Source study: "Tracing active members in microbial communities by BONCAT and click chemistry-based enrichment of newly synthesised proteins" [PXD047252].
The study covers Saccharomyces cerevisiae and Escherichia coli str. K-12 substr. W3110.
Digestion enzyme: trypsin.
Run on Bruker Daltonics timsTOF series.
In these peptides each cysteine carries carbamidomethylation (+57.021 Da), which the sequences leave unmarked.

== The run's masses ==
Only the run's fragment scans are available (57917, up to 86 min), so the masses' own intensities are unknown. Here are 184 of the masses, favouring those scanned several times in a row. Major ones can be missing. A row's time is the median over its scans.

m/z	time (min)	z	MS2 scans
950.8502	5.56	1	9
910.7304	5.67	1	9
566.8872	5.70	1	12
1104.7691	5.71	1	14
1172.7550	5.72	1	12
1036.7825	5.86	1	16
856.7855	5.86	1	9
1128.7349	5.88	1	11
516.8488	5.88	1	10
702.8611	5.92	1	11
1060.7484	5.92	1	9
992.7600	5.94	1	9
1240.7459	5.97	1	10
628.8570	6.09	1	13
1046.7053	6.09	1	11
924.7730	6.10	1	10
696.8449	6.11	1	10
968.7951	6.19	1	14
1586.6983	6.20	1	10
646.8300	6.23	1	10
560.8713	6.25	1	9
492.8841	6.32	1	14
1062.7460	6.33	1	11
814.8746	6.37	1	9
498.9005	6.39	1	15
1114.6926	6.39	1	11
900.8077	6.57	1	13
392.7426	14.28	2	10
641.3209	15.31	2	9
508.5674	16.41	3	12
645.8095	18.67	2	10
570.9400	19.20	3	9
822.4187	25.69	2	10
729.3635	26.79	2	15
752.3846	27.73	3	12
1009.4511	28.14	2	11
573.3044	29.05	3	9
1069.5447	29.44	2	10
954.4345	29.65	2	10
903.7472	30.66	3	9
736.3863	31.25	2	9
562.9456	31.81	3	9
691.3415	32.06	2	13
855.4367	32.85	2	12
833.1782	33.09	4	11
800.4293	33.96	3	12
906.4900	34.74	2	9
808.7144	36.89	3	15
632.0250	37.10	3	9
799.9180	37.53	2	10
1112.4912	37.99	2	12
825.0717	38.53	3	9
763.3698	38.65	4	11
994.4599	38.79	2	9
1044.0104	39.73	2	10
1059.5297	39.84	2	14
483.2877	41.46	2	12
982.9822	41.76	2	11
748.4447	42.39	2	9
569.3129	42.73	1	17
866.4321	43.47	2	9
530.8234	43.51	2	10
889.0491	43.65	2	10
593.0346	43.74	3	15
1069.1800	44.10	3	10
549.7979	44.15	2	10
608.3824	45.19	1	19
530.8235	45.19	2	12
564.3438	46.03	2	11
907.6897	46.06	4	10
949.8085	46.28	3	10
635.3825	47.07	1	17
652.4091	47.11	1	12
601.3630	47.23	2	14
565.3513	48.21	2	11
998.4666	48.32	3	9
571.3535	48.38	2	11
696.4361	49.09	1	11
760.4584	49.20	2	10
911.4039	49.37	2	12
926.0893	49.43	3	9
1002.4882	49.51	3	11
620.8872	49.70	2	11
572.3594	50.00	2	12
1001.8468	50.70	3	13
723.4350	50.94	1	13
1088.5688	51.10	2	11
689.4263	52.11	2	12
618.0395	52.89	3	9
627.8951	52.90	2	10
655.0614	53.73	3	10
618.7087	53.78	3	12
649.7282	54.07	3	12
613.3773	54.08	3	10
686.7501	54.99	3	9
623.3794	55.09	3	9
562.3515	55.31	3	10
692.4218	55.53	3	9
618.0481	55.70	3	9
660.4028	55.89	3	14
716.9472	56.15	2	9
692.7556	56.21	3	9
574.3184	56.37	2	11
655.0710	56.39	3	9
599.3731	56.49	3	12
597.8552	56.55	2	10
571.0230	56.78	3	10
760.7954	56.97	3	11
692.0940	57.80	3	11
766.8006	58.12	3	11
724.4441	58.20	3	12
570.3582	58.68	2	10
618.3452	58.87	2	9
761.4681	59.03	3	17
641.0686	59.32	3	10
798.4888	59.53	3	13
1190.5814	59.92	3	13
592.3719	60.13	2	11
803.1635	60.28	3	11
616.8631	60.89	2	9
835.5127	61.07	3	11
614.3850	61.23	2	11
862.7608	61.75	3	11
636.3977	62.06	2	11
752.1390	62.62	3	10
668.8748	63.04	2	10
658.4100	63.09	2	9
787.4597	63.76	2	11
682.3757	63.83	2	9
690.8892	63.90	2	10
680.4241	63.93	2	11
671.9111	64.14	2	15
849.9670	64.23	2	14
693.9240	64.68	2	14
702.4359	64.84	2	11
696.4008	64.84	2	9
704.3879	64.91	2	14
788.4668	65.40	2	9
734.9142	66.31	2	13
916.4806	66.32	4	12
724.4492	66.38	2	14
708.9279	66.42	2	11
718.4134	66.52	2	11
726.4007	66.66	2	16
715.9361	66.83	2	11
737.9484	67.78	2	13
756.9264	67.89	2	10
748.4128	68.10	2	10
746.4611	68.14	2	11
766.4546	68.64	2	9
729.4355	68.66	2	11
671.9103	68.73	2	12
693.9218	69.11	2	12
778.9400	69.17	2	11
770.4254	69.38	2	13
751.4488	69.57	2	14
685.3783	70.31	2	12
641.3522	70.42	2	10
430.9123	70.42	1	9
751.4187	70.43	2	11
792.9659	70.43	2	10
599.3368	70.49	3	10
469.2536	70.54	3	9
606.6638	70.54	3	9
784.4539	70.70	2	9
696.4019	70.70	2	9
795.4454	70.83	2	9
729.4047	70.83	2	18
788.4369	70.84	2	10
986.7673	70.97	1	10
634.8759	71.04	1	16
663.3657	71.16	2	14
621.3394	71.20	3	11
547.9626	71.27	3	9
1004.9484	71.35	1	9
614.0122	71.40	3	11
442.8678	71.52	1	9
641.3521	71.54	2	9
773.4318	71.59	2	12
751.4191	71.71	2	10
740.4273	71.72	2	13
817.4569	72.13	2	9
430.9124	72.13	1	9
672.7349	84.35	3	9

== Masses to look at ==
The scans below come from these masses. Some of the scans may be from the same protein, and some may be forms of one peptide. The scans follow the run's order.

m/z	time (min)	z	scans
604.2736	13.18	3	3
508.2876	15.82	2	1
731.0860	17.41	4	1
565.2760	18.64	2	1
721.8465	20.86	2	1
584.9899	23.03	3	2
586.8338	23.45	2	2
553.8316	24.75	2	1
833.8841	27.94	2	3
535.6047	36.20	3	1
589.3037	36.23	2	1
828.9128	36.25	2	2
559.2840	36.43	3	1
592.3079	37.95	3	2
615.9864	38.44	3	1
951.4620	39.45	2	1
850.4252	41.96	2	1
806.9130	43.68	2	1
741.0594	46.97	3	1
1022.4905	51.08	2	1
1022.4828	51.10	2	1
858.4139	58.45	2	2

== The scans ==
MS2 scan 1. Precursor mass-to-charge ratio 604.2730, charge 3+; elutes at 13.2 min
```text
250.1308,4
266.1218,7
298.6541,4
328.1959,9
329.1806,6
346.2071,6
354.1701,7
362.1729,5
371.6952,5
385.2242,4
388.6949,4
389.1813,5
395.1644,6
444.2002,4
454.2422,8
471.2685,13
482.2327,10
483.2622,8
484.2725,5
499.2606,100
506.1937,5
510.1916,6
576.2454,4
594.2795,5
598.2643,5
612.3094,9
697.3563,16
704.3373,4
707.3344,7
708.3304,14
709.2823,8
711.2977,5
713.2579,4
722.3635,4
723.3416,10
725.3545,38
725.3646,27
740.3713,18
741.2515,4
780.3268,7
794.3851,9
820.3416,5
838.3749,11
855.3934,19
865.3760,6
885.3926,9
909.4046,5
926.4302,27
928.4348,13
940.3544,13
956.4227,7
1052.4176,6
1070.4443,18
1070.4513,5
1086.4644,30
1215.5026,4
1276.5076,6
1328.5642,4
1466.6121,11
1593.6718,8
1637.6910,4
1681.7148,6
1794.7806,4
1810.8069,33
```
Labelled peaks: y3 +QAK (346.2071), y4 +H (483.2622), y5 +E (612.3094), y6 +Q (740.3713), y7 +D (855.3934), y8 +A (926.4302), y9 +C (1086.4644), y10 +E (1215.5026), b3 +LRD (385.2242), b4 +N (499.2606), b4^2+ (250.1308), b6 +PE (725.3545), b7 +C (885.3926), b8 +A (956.4227), b11 +DQE (1328.5642), b13 +HQ (1593.6718), y3-H2O (328.1959), y3-NH3 (329.1806), y6-H2O (722.3635), y6-NH3 (723.3416), y6-NH3^2+ (362.1729), y7-NH3 (838.3749), y8-NH3 (909.4046), b4-NH3 (482.2327), b6-H2O (707.3344), b6-NH3 (708.3304), a4 (471.2685), a6 (697.3563), parent-H2O^3+ (598.2643), parent (1810.8069), int HQ (266.1218), int QEH (395.1644), int DQEH (510.1916)
Peptide call: LRDNPECADQEHQAK
Reliability: secure, 99%

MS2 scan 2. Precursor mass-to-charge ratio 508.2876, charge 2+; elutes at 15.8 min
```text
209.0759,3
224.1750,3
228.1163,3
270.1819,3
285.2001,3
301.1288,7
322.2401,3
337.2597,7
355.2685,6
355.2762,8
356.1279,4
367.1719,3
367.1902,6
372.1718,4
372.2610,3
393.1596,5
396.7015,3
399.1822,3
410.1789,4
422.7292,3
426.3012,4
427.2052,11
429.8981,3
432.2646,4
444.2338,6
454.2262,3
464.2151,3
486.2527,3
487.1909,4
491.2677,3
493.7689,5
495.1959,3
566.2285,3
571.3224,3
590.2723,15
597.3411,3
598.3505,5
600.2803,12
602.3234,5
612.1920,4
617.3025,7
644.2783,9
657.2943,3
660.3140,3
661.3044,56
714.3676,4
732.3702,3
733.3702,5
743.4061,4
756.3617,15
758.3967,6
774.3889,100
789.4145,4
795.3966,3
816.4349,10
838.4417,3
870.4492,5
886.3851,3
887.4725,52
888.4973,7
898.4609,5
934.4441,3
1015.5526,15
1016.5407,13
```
Labelled peaks: y3 +HDR (427.2052), y4 +Y (590.2723), y5 +A (661.3044), y6 +L (774.3889), y7 +L (887.4725), y7^2+ (444.2338), b3 +KLL (355.2685), b4 +A (426.3012), y3-NH3 (410.1789), y5-NH3 (644.2783), y7-NH3 (870.4492), b2-H2O (224.1750), b3-H2O (337.2597), int YH (301.1288), int AYHD (487.1909)
Peptide call: KLLAYHDR
Reliability: secure, 99%

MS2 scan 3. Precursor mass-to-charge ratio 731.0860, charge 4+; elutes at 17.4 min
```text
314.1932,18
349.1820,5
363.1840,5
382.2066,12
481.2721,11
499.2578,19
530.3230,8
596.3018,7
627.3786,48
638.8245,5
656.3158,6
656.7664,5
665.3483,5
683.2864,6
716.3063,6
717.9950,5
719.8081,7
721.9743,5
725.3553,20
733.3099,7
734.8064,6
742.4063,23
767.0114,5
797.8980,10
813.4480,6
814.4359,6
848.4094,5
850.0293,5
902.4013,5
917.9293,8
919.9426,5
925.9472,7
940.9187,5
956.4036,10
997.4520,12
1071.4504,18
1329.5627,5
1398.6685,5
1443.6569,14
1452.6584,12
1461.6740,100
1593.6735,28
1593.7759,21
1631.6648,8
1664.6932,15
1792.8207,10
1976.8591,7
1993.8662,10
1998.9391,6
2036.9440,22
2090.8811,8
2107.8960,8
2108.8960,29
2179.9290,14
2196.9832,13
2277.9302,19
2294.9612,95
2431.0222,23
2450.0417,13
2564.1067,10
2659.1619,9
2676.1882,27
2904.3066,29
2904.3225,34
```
Against scan 1, the neutral mass is about 1110.52 Da heavier. Recurring here: scan 1's b4, b6 and b13. Shifted by that mass: scan 1's y4 to 1593.7759 (y15 here), y8 to 2036.9440 (y19 here), y9 to 2196.9832 (y20 here).
Labelled peaks: y5 (530.3230), y6 +P (627.3786), y6^2+ (314.1932), y7 +D (742.4063), y8 +A (813.4480), y15 (1593.7759), y17^2+ +QE (925.9472), y19 +AD (2036.9440), y20 +C (2196.9832), b4 (499.2578), b6 +PE (725.3553), b6^2+ (363.1840), b9 +CAD (1071.4504), b12^2+ +QEH (733.3099), b13 +Q (1593.6735), b14 +A (1664.6932), b15 +K (1792.8207), b17 +SN (1993.8662), b17^2+ (997.4520), b18 +D (2108.8960), b19 +A (2179.9290), b20 +D (2294.9612), b24 (2676.1882), b17-NH3 (1976.8591), b18-H2O (2090.8811), b20-NH3 (2277.9302), b22-H2O (2431.0222), b24-NH3 (2659.1619), b24-H2O^2+ (1329.5627), int PGLN (382.2066), int PGLNV (481.2721)
Peptide call: LRDNPECADQEHQAKSNDADPGLNVK
Reliability: secure, 99%

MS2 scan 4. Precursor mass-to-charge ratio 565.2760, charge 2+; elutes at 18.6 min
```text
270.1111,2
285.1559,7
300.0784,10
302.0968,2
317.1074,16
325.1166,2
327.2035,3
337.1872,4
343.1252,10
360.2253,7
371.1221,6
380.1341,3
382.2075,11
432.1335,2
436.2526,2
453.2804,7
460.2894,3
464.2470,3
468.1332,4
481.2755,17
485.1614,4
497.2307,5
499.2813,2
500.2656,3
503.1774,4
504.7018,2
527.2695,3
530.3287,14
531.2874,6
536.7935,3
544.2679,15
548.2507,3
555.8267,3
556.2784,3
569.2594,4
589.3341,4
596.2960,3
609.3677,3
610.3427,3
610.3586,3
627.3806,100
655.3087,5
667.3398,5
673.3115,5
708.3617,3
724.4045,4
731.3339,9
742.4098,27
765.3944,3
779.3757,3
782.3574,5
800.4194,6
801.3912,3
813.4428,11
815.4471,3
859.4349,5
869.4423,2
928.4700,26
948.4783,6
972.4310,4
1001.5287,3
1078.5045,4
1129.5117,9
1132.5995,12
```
Compared with scan 3, the neutral mass is about 1791.78 Da lighter. Recurring here: scan 3's y5, y6, y7 and y8. Shifted by that mass: scan 3's b20 to 503.1774 (b5 here).
Labelled peaks: y3 +NVK (360.2253), y5 +GL (530.3287), y6 +P (627.3806), y7 +D (742.4098), y8 +A (813.4428), y9 +D (928.4700), b3 +SND (317.1074), b5 +AD (503.1774), y6-NH3 (610.3586), y7-H2O (724.4045), b3-NH3 (300.0784), b4-NH3 (371.1221), b5-H2O (485.1614), parent-H2O^2+ (556.2784), int GLN (285.1559), int DAD (302.0968), int LNV (327.2035), int PGLN (382.2075), int PGLNV (481.2755)
Peptide call: SNDADPGLNVK
Reliability: secure, 99%

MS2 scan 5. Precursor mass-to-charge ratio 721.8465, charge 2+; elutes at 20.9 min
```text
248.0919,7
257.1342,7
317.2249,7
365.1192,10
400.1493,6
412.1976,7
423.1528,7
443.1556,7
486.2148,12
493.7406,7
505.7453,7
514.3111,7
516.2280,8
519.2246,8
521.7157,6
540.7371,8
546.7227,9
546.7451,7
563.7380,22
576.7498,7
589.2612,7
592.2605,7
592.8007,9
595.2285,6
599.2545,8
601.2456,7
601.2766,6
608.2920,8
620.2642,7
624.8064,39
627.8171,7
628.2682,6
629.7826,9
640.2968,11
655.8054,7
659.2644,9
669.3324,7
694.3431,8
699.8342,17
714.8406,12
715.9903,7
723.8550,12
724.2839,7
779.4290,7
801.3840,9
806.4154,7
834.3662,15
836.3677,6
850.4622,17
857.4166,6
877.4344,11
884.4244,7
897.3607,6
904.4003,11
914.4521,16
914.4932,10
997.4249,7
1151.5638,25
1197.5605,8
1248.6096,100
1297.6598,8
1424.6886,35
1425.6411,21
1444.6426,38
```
Labelled peaks: y7 (779.4290), y8 +A (850.4622), y11 +GED (1151.5638), y12 +P (1248.6096), y12^2+ (624.8064), b9 (834.3662), b10 +Y (997.4249), b11^2+ +E (563.7380), b12^2+ +A (599.2545)
Peptide call: GHPGEDAGLYEAVK
Reliability: secure, 99%

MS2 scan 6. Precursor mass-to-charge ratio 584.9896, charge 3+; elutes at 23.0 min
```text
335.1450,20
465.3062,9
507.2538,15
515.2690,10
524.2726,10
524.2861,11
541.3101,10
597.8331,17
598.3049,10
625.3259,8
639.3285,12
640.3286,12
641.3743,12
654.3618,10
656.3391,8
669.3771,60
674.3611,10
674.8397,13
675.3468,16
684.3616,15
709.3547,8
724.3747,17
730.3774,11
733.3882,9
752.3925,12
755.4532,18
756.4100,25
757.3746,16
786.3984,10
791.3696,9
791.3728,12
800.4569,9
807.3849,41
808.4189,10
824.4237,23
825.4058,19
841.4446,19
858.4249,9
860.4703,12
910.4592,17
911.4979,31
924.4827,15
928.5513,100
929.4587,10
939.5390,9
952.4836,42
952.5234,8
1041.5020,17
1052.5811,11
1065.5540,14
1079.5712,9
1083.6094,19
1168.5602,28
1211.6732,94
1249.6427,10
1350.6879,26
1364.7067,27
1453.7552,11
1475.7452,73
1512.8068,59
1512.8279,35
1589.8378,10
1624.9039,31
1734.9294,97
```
Labelled peaks: y8 (928.5513), y11 +PAD (1211.6732), y14^2+ +GDK (756.4100), y15 +L (1624.9039), b8 (825.4058), b9 +V (924.4827), b11^2+ +RD (598.3049), y11-NH3^2+ (597.8331), b5-H2O (524.2861), b8-H2O (807.3849), b12-NH3^2+ (639.3285), b13-H2O^2+ (674.3611), b13-NH3^2+ (674.8397), b14-H2O (1475.7452), b15-NH3 (1589.8378), b13-NH3^2+ 13C (675.3468)
Peptide call: QLGDKPADVRDVAQLK
Reliability: probable, 90%

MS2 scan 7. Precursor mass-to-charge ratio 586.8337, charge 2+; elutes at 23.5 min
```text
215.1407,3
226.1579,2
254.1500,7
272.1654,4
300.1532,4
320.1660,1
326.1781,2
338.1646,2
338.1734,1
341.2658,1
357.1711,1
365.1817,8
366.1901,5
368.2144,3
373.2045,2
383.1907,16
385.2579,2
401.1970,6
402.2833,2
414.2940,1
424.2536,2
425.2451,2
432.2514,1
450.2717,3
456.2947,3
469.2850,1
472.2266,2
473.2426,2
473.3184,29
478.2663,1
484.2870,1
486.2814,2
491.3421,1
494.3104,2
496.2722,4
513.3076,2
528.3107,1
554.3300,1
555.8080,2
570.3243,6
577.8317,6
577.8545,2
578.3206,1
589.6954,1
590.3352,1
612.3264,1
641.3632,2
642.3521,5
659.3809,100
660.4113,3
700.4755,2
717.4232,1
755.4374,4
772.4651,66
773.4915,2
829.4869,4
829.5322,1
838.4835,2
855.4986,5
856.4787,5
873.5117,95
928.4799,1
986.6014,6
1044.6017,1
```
Labelled peaks: y3 +VKR (402.2833), y4 +A (473.3184), y6 +AD (659.3809), y7 +I (772.4651), y8 +T (873.5117), y9 +I (986.6014), b3 +EGI (300.1532), b4 +T (401.1970), y3-NH3 (385.2579), y4-NH3 (456.2947), y6-H2O (641.3632), y6-NH3 (642.3521), y7-NH3 (755.4374), y8-H2O (855.4986), y8-NH3 (856.4787), y10-H2O^2+ (513.3076), b4-H2O (383.1907), b5-H2O (496.2722), a4 (373.2045), parent-H2O^2+ (577.8317), parent-NH3^2+ (578.3206)
Peptide call: EGITIADAVKR
Reliability: secure, 99%

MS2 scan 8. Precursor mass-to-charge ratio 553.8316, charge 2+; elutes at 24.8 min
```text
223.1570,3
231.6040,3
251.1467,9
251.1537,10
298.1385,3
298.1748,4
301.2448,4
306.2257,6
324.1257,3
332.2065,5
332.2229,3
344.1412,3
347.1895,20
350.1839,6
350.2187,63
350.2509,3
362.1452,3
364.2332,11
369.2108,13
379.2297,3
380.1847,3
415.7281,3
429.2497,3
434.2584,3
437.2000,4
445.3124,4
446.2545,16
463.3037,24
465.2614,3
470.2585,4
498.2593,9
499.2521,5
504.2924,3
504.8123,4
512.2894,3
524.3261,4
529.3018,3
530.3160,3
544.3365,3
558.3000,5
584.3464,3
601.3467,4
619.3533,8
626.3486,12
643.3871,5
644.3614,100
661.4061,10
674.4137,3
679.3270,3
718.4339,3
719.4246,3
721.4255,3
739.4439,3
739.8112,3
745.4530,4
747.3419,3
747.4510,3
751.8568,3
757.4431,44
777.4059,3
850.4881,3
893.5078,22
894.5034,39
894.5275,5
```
Labelled peaks: y3 +AEK (347.1895), y4 +V (446.2545), y6 +PT (644.3614), y7 +L (757.4431), y7^2+ (379.2297), y8 +H (894.5034), y9^2+ +L (504.2924), b3 +VLH (350.2187), b4 +L (463.3037), b6 +PT (661.4061), y5-H2O (529.3018), y6-H2O (626.3486), y7-H2O (739.4439), b3-H2O (332.2065), b6-H2O (643.3871), int PTV (298.1748), int LHL (364.2332), int PTVA (369.2108), int PTVAE (498.2593)
Peptide call: VLHLPTVAEK
Reliability: secure, 99%

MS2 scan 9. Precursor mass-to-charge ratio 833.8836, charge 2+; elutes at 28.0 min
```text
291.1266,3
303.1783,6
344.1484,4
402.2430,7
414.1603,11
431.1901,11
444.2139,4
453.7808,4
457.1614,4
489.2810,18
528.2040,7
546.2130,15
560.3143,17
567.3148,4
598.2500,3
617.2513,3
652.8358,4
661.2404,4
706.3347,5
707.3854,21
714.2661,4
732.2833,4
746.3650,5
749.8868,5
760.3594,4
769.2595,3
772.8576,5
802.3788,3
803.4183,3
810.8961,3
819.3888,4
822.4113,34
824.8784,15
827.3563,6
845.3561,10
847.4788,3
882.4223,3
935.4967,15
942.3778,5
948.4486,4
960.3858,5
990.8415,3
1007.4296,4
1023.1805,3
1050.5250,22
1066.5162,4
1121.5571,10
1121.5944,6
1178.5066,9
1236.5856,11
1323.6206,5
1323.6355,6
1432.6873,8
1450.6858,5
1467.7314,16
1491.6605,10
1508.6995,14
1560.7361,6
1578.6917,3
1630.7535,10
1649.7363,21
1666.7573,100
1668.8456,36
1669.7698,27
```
Labelled peaks: y2 +QR (303.1783), y3 +V (402.2430), y4 +S (489.2810), y5 +A (560.3143), y6 +F (707.3854), y7 +D (822.4113), y8 +L (935.4967), y9 +D (1050.5250), y10 +A (1121.5571), y11 +D (1236.5856), y12 +S (1323.6206), y14 +GQ (1508.6995), b5 (431.1901), b6 +D (546.2130), b7 +A (617.2513), b8 +D (732.2833), b9 +L (845.3561), b10 +D (960.3858), b12 +FA (1178.5066), y14-NH3 (1491.6605), y15-NH3 (1578.6917), b5-NH3 (414.1603), b6-H2O (528.2040), b8-H2O (714.2661), b9-H2O (827.3563), b10-H2O (942.3778), parent-H2O^2+ (824.8784), int DLD (344.1484)
Peptide call: ASGQSDADLDFASVQR
Reliability: secure, 99%

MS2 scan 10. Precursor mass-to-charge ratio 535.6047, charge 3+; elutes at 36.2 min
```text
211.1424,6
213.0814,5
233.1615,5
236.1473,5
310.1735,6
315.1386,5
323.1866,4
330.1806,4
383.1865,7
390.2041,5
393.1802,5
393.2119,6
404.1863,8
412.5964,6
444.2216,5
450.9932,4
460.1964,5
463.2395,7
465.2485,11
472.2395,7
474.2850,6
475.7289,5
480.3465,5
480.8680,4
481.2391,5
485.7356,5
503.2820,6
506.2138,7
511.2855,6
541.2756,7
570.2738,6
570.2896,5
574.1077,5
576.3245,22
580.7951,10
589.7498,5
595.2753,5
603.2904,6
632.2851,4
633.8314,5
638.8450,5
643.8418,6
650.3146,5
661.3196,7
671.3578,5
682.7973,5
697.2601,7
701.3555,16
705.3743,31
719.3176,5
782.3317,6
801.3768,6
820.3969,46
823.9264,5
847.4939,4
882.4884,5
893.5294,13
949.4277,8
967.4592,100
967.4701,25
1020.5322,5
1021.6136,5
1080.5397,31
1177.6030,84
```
Labelled peaks: y3 +CKR (463.2395), y4 +L (576.3245), y5 +E (705.3743), y6 +D (820.3969), y7 +F (967.4701), y8 +L (1080.5397), y9 +P (1177.6030), y7-NH3^2+ (475.7289), y9-NH3^2+ (580.7951), y11-NH3^2+ (701.3555), int LP (211.1424)
Peptide call: ADQLPLFDELCKR
Reliability: secure, 99%

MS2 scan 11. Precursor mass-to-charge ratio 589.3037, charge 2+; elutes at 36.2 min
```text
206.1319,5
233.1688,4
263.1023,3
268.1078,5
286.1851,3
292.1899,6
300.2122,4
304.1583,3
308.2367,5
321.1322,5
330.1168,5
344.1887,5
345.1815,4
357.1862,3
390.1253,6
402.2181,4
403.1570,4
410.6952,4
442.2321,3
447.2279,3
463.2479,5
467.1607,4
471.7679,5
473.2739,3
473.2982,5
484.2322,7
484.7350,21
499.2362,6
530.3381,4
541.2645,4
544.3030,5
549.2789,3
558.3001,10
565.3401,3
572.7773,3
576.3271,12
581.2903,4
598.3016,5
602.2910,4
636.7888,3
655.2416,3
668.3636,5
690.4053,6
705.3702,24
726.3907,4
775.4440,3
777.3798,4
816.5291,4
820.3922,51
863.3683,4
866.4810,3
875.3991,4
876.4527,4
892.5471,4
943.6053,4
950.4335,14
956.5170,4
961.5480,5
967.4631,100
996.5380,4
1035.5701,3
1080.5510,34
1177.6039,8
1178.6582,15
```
Relative to scan 10, this peptide measures about 427.20 Da lighter. Recurring here: scan 10's y3, y4, y5, y6, y7 and y8.
Labelled peaks: y3 +CKR (463.2479), y4 +L (576.3271), y5 +E (705.3702), y6 +D (820.3922), y6^2+ (410.6952), y7 +F (967.4631), y7^2+ (484.2322), y8 +L (1080.5510), b5 (602.2910), b7 +LC (875.3991), y2-NH3 (286.1851), y5-H2O^2+ (344.1887), y7-NH3 (950.4335), parent (1177.6039), int FD (263.1023), int LCK (402.2181)
Peptide call: PLFDELCKR
Reliability: secure, 99%

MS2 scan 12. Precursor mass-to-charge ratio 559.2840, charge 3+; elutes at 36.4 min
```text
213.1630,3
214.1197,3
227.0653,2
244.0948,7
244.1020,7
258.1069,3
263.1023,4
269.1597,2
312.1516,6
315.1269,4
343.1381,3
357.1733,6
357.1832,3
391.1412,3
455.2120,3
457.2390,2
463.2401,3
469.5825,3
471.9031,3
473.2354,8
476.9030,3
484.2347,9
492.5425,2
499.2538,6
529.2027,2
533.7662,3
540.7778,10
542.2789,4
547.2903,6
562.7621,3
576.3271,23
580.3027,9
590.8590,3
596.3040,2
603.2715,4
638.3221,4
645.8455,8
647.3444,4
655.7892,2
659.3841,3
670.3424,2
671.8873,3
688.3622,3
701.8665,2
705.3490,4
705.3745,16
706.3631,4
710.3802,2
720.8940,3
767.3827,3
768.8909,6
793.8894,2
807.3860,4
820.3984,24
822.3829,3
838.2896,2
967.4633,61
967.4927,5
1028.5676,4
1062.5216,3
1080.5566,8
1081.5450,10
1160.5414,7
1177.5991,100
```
Against scan 10, the neutral mass is about 71.04 Da heavier. Recurring here: scan 10's y3, y4, y5, y6, y7, y8 and y9.
Labelled peaks: y3 +CKR (463.2401), y4 +L (576.3271), y5 +E (705.3745), y6 +D (820.3984), y7 +F (967.4633), y7^2+ (484.2347), y8 +L (1080.5566), y8^2+ (540.7778), y9 +P (1177.5991), y10^2+ +L (645.8455), y12^2+ +DQ (767.3827), b3 +AAD (258.1069), b5 +QL (499.2538), b6 +P (596.3040), y8-H2O (1062.5216), y9-H2O^2+ (580.3027), y13-H2O^2+ (793.8894), int FD (263.1023), int ADQ (315.1269), int DQL (357.1733), int PLFD (473.2354)
Peptide call: AADQLPLFDELCKR
Reliability: secure, 99%

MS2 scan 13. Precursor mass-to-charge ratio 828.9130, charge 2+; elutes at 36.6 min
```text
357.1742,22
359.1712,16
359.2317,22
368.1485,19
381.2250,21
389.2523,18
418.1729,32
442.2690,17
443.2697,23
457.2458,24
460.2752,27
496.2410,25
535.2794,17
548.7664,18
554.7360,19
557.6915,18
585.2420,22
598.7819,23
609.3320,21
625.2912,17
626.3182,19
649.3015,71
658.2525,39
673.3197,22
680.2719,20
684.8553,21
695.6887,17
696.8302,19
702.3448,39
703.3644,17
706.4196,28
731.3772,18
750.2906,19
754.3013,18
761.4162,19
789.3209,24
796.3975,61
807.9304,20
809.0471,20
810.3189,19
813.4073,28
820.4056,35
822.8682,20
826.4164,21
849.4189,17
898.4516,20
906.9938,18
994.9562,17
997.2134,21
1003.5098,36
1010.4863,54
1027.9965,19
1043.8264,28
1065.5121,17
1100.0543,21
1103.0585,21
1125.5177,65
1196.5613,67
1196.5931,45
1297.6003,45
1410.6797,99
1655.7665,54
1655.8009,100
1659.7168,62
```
Labelled peaks: y5 (625.2912), y9 (1010.4863), y10 +N[Deamidated] (1125.5177), y11 +A (1196.5613), y11^2+ (598.7819), y12 +T (1297.6003), y12^2+ (649.3015), y13 +I (1410.6797), y13-H2O^2+ (696.8302), b4-H2O (443.2697), parent-NH3^2+ (820.4056)
Peptide call: FVITAN[Deamidated]GQTVFSESR
Reliability: probable, 90%

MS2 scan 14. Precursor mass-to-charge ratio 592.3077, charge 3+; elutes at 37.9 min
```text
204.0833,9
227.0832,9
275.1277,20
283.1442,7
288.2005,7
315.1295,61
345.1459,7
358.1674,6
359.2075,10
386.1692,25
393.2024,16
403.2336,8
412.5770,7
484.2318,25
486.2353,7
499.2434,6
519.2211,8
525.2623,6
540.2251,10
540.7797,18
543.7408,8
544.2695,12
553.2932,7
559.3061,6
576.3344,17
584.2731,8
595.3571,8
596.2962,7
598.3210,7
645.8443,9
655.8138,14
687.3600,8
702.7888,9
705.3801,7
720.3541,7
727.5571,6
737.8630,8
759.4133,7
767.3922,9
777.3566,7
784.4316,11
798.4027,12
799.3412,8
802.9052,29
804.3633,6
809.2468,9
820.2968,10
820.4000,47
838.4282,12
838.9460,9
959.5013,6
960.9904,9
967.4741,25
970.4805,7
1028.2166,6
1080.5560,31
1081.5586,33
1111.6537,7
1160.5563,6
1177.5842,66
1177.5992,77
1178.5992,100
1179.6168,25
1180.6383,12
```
Against scan 12, the neutral mass is about 99.07 Da heavier. Shared peaks include that scan's y6, y7, y7^2+, y8, y8^2+, y9, y10^2+ and y12^2+. Moved by the same mass: that scan's b5 to 598.3210 (b6 here).
Labelled peaks: y4 (576.3344), y5 +E (705.3801), y6 +D (820.4000), y7 +F (967.4741), y7^2+ (484.2318), y8 +L (1080.5560), y8^2+ (540.7797), y9 +P (1177.5992), y10^2+ +L (645.8443), y12^2+ +DQ (767.3922), y13^2+ +A (802.9052), y14^2+ +A (838.4282), b6 (598.3210), y4-NH3 (559.3061), y5-H2O (687.3600), y9-NH3 (1160.5563), int ADQ (315.1295), int AADQ (386.1692), y8 13C (1081.5586), y9 13C (1178.5992)
Peptide call: VAADQLPLFDELCKR
Reliability: secure, 99%

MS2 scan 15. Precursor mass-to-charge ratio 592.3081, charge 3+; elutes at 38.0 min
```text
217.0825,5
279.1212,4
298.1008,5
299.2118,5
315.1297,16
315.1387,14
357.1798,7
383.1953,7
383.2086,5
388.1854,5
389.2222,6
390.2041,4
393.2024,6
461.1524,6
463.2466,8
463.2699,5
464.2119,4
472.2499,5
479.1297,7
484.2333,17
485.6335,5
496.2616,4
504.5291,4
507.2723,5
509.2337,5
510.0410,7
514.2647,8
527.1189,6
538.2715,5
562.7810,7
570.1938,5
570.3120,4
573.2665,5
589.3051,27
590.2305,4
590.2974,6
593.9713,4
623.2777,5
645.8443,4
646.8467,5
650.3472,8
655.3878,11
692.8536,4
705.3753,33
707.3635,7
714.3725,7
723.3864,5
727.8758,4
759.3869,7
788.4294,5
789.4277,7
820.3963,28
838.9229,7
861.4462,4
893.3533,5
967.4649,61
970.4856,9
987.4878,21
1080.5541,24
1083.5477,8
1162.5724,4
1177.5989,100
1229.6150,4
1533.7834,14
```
The same precursor as scan 14 and at about the same time. The peaks in common include scan 14's y5, y6, y7, y7^2+, y8, y9 and y10^2+.
Labelled peaks: y3 +CKR (463.2466), y5 +EL (705.3753), y6 +D (820.3963), y7 +F (967.4649), y7^2+ (484.2333), y8 +L (1080.5541), y9 +P (1177.5989), y9^2+ (589.3051), y10^2+ +L (645.8443), y12 +DQ (1533.7834), b4 (357.1798), int ADQ (315.1297)
Peptide call: VAADQLPLFDELCKR
Reliability: secure, 99%

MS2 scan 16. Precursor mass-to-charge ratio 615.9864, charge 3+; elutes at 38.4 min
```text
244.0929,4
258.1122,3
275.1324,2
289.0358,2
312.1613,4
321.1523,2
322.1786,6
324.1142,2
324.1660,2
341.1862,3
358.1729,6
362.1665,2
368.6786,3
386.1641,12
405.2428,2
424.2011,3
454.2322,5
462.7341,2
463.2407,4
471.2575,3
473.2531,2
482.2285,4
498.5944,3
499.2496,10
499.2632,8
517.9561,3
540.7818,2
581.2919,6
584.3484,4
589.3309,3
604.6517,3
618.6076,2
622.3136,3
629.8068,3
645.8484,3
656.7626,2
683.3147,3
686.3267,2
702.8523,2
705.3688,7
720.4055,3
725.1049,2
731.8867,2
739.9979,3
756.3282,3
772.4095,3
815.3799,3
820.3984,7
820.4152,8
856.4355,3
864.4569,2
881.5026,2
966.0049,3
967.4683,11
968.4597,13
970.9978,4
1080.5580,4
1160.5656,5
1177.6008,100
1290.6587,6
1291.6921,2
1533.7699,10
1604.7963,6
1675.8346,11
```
Compared with scan 15, the neutral mass is about 71.03 Da heavier. The peaks in common include that scan's y3, y5, y6, y7, y8, y9, y10^2+ and y12.
Labelled peaks: y3 +CKR (463.2407), y5 +EL (705.3688), y6 +D (820.3984), y7 +F (967.4683), y8 +L (1080.5580), y8^2+ (540.7818), y9 +P (1177.6008), y10^2+ +L (645.8484), y12 +DQ (1533.7699), y13 +A (1604.7963), y14 +A (1675.8346), y9-NH3 (1160.5656), int DQ (244.0929), int AADQ (386.1641), int DQLP (454.2322)
Peptide call: AVAADQLPLFDELCKR
Reliability: secure, 99%

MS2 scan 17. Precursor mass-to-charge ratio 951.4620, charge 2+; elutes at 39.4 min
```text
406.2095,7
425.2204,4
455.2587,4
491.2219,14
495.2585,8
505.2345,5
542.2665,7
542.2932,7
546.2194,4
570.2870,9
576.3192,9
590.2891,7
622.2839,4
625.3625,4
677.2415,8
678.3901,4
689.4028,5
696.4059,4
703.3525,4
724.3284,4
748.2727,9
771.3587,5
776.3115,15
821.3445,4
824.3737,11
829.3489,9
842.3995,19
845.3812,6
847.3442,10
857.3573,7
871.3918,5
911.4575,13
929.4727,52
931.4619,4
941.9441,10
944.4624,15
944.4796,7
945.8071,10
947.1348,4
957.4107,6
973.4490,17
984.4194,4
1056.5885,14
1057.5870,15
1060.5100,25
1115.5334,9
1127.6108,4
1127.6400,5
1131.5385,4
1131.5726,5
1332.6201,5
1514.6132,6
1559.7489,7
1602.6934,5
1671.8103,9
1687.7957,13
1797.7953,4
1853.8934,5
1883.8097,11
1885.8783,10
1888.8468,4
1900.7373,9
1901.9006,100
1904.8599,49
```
Labelled peaks: y5 (491.2219), y6 +V (590.2891), y9 +PEL (929.4727), y10 +M (1060.5100), y11 +A (1131.5385), y13 +SN (1332.6201), y16 +GGL (1559.7489), y18 +GA (1687.7957), b7 (570.2870), b9 +SN (771.3587), b10 +A (842.3995), b11 +M (973.4490), y9-H2O (911.4575), a7 (542.2932), parent (1901.9006)
Peptide call: DVGAGGLSNAMPELVSDGGR
Reliability: probable, 90%

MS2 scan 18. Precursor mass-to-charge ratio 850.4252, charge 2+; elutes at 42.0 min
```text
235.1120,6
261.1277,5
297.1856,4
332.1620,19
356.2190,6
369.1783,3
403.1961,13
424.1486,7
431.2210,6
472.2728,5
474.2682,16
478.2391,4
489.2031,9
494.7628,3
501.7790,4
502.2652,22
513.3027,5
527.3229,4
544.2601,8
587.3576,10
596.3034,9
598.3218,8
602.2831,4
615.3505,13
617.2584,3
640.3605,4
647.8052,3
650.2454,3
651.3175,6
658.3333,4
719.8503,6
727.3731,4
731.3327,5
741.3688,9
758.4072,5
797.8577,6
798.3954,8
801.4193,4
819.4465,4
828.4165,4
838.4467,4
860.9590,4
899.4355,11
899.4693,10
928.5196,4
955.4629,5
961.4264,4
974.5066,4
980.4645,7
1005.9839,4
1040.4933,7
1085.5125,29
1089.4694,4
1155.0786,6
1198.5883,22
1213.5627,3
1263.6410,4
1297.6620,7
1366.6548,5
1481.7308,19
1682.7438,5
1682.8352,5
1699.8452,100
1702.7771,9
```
Labelled peaks: y5 (598.3218), y6 +E (727.3731), y7 +T (828.4165), y8 +A (899.4355), y10 +GE (1085.5125), y11 +I (1198.5883), y12 +V (1297.6620), b3 +APY (332.1620), b4 +A (403.1961), b5 +V (502.2652), b6 +I (615.3505), b8 +GE (801.4193), b14 (1481.7308), b14^2+ (741.3688), b12-H2O (1213.5627), a5 (474.2682), a6 (587.3576)
Peptide call: APYAVIGEATEELHLS
Reliability: secure, 99%

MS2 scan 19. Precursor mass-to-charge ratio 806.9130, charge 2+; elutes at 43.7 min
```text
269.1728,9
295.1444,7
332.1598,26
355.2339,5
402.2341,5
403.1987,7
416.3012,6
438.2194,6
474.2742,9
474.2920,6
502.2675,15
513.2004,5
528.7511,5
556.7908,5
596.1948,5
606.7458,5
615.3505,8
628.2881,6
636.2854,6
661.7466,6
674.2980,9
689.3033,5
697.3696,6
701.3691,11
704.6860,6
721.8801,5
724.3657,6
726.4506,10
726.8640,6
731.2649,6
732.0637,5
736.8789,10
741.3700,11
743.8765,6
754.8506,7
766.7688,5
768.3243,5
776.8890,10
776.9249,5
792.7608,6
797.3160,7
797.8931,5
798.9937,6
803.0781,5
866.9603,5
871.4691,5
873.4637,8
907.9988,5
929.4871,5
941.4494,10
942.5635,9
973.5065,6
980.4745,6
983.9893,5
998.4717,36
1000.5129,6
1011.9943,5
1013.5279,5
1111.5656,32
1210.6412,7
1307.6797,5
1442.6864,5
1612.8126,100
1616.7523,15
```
Compared with scan 18, this peptide measures about 87.02 Da lighter. The peaks in common include scan 18's b3, b4, b5 and b6. Shifted by that mass: scan 18's y10 to 998.4717 (y9 here), y11 to 1111.5656 (y10 here), y12 to 1210.6412 (y11 here).
Labelled peaks: y6 (741.3700), y8 +EA (941.4494), y9 +G (998.4717), y10 +I (1111.5656), y11 +V (1210.6412), b3 +APY (332.1598), b4 +A (403.1987), b5 +V (502.2675), b6 +I (615.3505), b10 (973.5065), y9-H2O (980.4745), a5 (474.2742)
Peptide call: APYAVIGEATEELHL
Reliability: secure, 99%

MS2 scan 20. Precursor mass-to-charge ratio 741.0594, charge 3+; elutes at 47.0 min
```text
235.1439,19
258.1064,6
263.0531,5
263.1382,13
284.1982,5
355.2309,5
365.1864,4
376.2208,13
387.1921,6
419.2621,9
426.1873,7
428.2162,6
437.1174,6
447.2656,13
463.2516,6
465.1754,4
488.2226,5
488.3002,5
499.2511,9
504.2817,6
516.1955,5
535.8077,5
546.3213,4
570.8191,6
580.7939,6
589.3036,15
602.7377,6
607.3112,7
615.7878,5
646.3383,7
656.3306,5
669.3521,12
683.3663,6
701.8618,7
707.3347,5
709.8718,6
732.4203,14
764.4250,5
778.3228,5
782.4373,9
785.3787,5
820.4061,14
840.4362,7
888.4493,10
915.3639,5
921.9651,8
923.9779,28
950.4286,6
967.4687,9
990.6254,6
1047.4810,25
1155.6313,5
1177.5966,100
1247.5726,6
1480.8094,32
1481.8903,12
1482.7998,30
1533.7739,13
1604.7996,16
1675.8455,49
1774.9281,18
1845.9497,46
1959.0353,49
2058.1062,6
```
Against scan 16, this peptide measures about 375.22 Da heavier. Recurring here: that scan's y3, y6, y7, y9, y12, y13 and y14.
Labelled peaks: y3 +CKR (463.2516), y6 +DEL (820.4061), y7 +F (967.4687), y9 +PL (1177.5966), y9^2+ (589.3036), y11^2+ +QL (709.8718), y12 +D (1533.7739), y13 +A (1604.7996), y14 +A (1675.8455), y15 +V (1774.9281), y16 +A (1845.9497), y17 +L (1959.0353), y18 +V (2058.1062), b2 +YV (263.1382), b3 +L (376.2208), b4 +A (447.2656), b5 +V (546.3213), y7-NH3 (950.4286), y9-NH3^2+ (580.7939), a2 (235.1439), a4 (419.2621), int AAD (258.1064), int VLA (284.1982), int LAVA (355.2309), int ADQL (428.2162)
Peptide call: YVLAVAADQLPLFDELCKR
Reliability: secure, 99%

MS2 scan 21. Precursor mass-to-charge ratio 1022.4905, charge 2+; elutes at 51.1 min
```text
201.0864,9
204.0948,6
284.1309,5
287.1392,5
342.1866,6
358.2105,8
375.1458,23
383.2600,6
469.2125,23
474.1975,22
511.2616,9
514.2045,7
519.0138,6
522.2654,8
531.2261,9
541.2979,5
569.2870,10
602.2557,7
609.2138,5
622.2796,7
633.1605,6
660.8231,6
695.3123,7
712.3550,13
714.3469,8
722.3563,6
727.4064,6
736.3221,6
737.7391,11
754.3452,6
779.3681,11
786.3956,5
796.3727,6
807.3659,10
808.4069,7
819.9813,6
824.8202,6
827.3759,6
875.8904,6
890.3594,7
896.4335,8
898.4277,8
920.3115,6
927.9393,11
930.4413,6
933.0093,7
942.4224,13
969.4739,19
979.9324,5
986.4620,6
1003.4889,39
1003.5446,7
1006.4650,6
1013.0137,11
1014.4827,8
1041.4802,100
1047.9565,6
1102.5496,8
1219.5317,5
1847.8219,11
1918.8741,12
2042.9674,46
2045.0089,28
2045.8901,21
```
Labelled peaks: y6 (622.2796), y7 +N (736.3221), y8 +A (807.3659), y10 +PV (1003.4889), y11 +V (1102.5496), b4 (474.1975), b5 +G (531.2261), b8 +PWQ (942.4224), b9 +V (1041.4802), y10-NH3 (986.4620), b5-NH3 (514.2045), int PWQV (511.2616)
Peptide call: DQMVGPWQVPVANCAVTTA
Reliability: probable, 90%

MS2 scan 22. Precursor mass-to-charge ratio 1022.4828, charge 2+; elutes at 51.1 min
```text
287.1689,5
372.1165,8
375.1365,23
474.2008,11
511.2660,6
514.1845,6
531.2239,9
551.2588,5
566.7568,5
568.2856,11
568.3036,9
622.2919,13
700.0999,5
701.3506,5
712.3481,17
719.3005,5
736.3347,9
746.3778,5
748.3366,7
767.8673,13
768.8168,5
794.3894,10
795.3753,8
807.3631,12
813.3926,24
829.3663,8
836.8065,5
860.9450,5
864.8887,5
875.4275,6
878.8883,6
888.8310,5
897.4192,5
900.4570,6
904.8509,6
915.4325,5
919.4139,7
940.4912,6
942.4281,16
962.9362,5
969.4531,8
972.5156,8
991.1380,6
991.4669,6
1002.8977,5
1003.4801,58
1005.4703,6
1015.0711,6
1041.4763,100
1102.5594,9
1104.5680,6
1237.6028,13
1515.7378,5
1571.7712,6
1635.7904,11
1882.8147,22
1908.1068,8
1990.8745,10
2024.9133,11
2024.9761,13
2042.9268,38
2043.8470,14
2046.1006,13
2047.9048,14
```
The same precursor as scan 21 and at about the same time. Recurring here: that scan's b5, b8, b9, y6, y7, y8, y10 and y11.
Labelled peaks: y6 (622.2919), y7 +N (736.3347), y8 +A (807.3631), y10 +PV (1003.4801), y11 +V (1102.5594), b3 +DQM (375.1365), b4 +V (474.2008), b5 +G (531.2239), b8 +PWQ (942.4281), b9 +V (1041.4763), b11 +PV (1237.6028), y7-NH3 (719.3005), int PWQV (511.2660)
Peptide call: DQMVGPWQVPVANCAVTTA
Reliability: probable, 90%

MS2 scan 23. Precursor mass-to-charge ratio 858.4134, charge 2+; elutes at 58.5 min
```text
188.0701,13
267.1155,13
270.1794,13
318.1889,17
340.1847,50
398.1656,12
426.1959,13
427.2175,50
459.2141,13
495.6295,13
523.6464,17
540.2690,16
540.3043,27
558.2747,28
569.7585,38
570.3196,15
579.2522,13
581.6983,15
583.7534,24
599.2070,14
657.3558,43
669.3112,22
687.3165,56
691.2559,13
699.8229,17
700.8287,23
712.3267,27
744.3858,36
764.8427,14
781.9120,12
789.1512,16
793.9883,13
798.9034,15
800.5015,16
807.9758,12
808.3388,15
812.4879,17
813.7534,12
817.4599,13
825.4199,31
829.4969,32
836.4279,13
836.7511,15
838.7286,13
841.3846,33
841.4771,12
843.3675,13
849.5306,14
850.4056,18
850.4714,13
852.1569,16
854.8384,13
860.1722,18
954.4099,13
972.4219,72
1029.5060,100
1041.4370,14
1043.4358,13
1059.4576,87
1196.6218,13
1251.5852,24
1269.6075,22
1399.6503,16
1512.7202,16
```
Labelled peaks: y5 (657.3558), y6 +S (744.3858), y9 +PGM (1029.5060), b5 (558.2747), b6 +E (687.3165), b8 +PG (841.3846), b9 +M (972.4219), b10 +S (1059.4576), b12 +PL (1269.6075), b5-H2O (540.2690), b6-H2O (669.3112), b9-H2O (954.4099), b10-H2O (1041.4370), b12-H2O (1251.5852), int PLE (340.1847), int SPLE (427.2175)
Peptide call: EILSDEPGMSPLEIW
Reliability: probable, 90%

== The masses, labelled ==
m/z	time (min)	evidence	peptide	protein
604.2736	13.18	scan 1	LRDNPECADQEHQAK	purL
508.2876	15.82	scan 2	KLLAYHDR	purL
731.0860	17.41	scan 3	LRDNPECADQEHQAKSNDADPGLNVK	purL
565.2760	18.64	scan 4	SNDADPGLNVK	purL
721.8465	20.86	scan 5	GHPGEDAGLYEAVK	purL
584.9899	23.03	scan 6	QLGDKPADVRDVAQLK	purL
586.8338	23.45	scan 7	EGITIADAVKR	purL
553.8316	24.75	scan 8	VLHLPTVAEK	purL
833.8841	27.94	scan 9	ASGQSDADLDFASVQR	purL
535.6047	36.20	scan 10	ADQLPLFDELCKR	purL
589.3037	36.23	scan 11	PLFDELCKR	purL
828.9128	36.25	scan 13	FVITAN[Deamidated]GQTVFSESR	purL
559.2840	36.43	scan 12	AADQLPLFDELCKR	purL
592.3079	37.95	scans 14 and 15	VAADQLPLFDELCKR	purL
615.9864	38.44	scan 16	AVAADQLPLFDELCKR	purL
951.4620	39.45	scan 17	DVGAGGLSNAMPELVSDGGR	purL
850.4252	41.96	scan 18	APYAVIGEATEELHLS	purL
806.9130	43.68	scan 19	APYAVIGEATEELHL	purL
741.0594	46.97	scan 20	YVLAVAADQLPLFDELCKR	purL
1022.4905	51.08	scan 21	DQMVGPWQVPVANCAVTTA	purL
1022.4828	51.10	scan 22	DQMVGPWQVPVANCAVTTA	purL
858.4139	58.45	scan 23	EILSDEPGMSPLEIW	purL

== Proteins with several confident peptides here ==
- Scans 1, 2, 3, 4, 5, 6, 7, 8, 9, 10, 11, 12, 13, 14, 15, 16, 17, 18, 19, 20, 21, 22 and 23: 21 peptides of Phosphoribosylformylglycinamidine synthase (purL, P15254). These scans cover residues 457-472, 502-521, 529-543, 551-569, 572-587, 629-649, 667-685, 745-758, 849-864, 878-885, 964-978 and 995-1020 of its 1295 residues.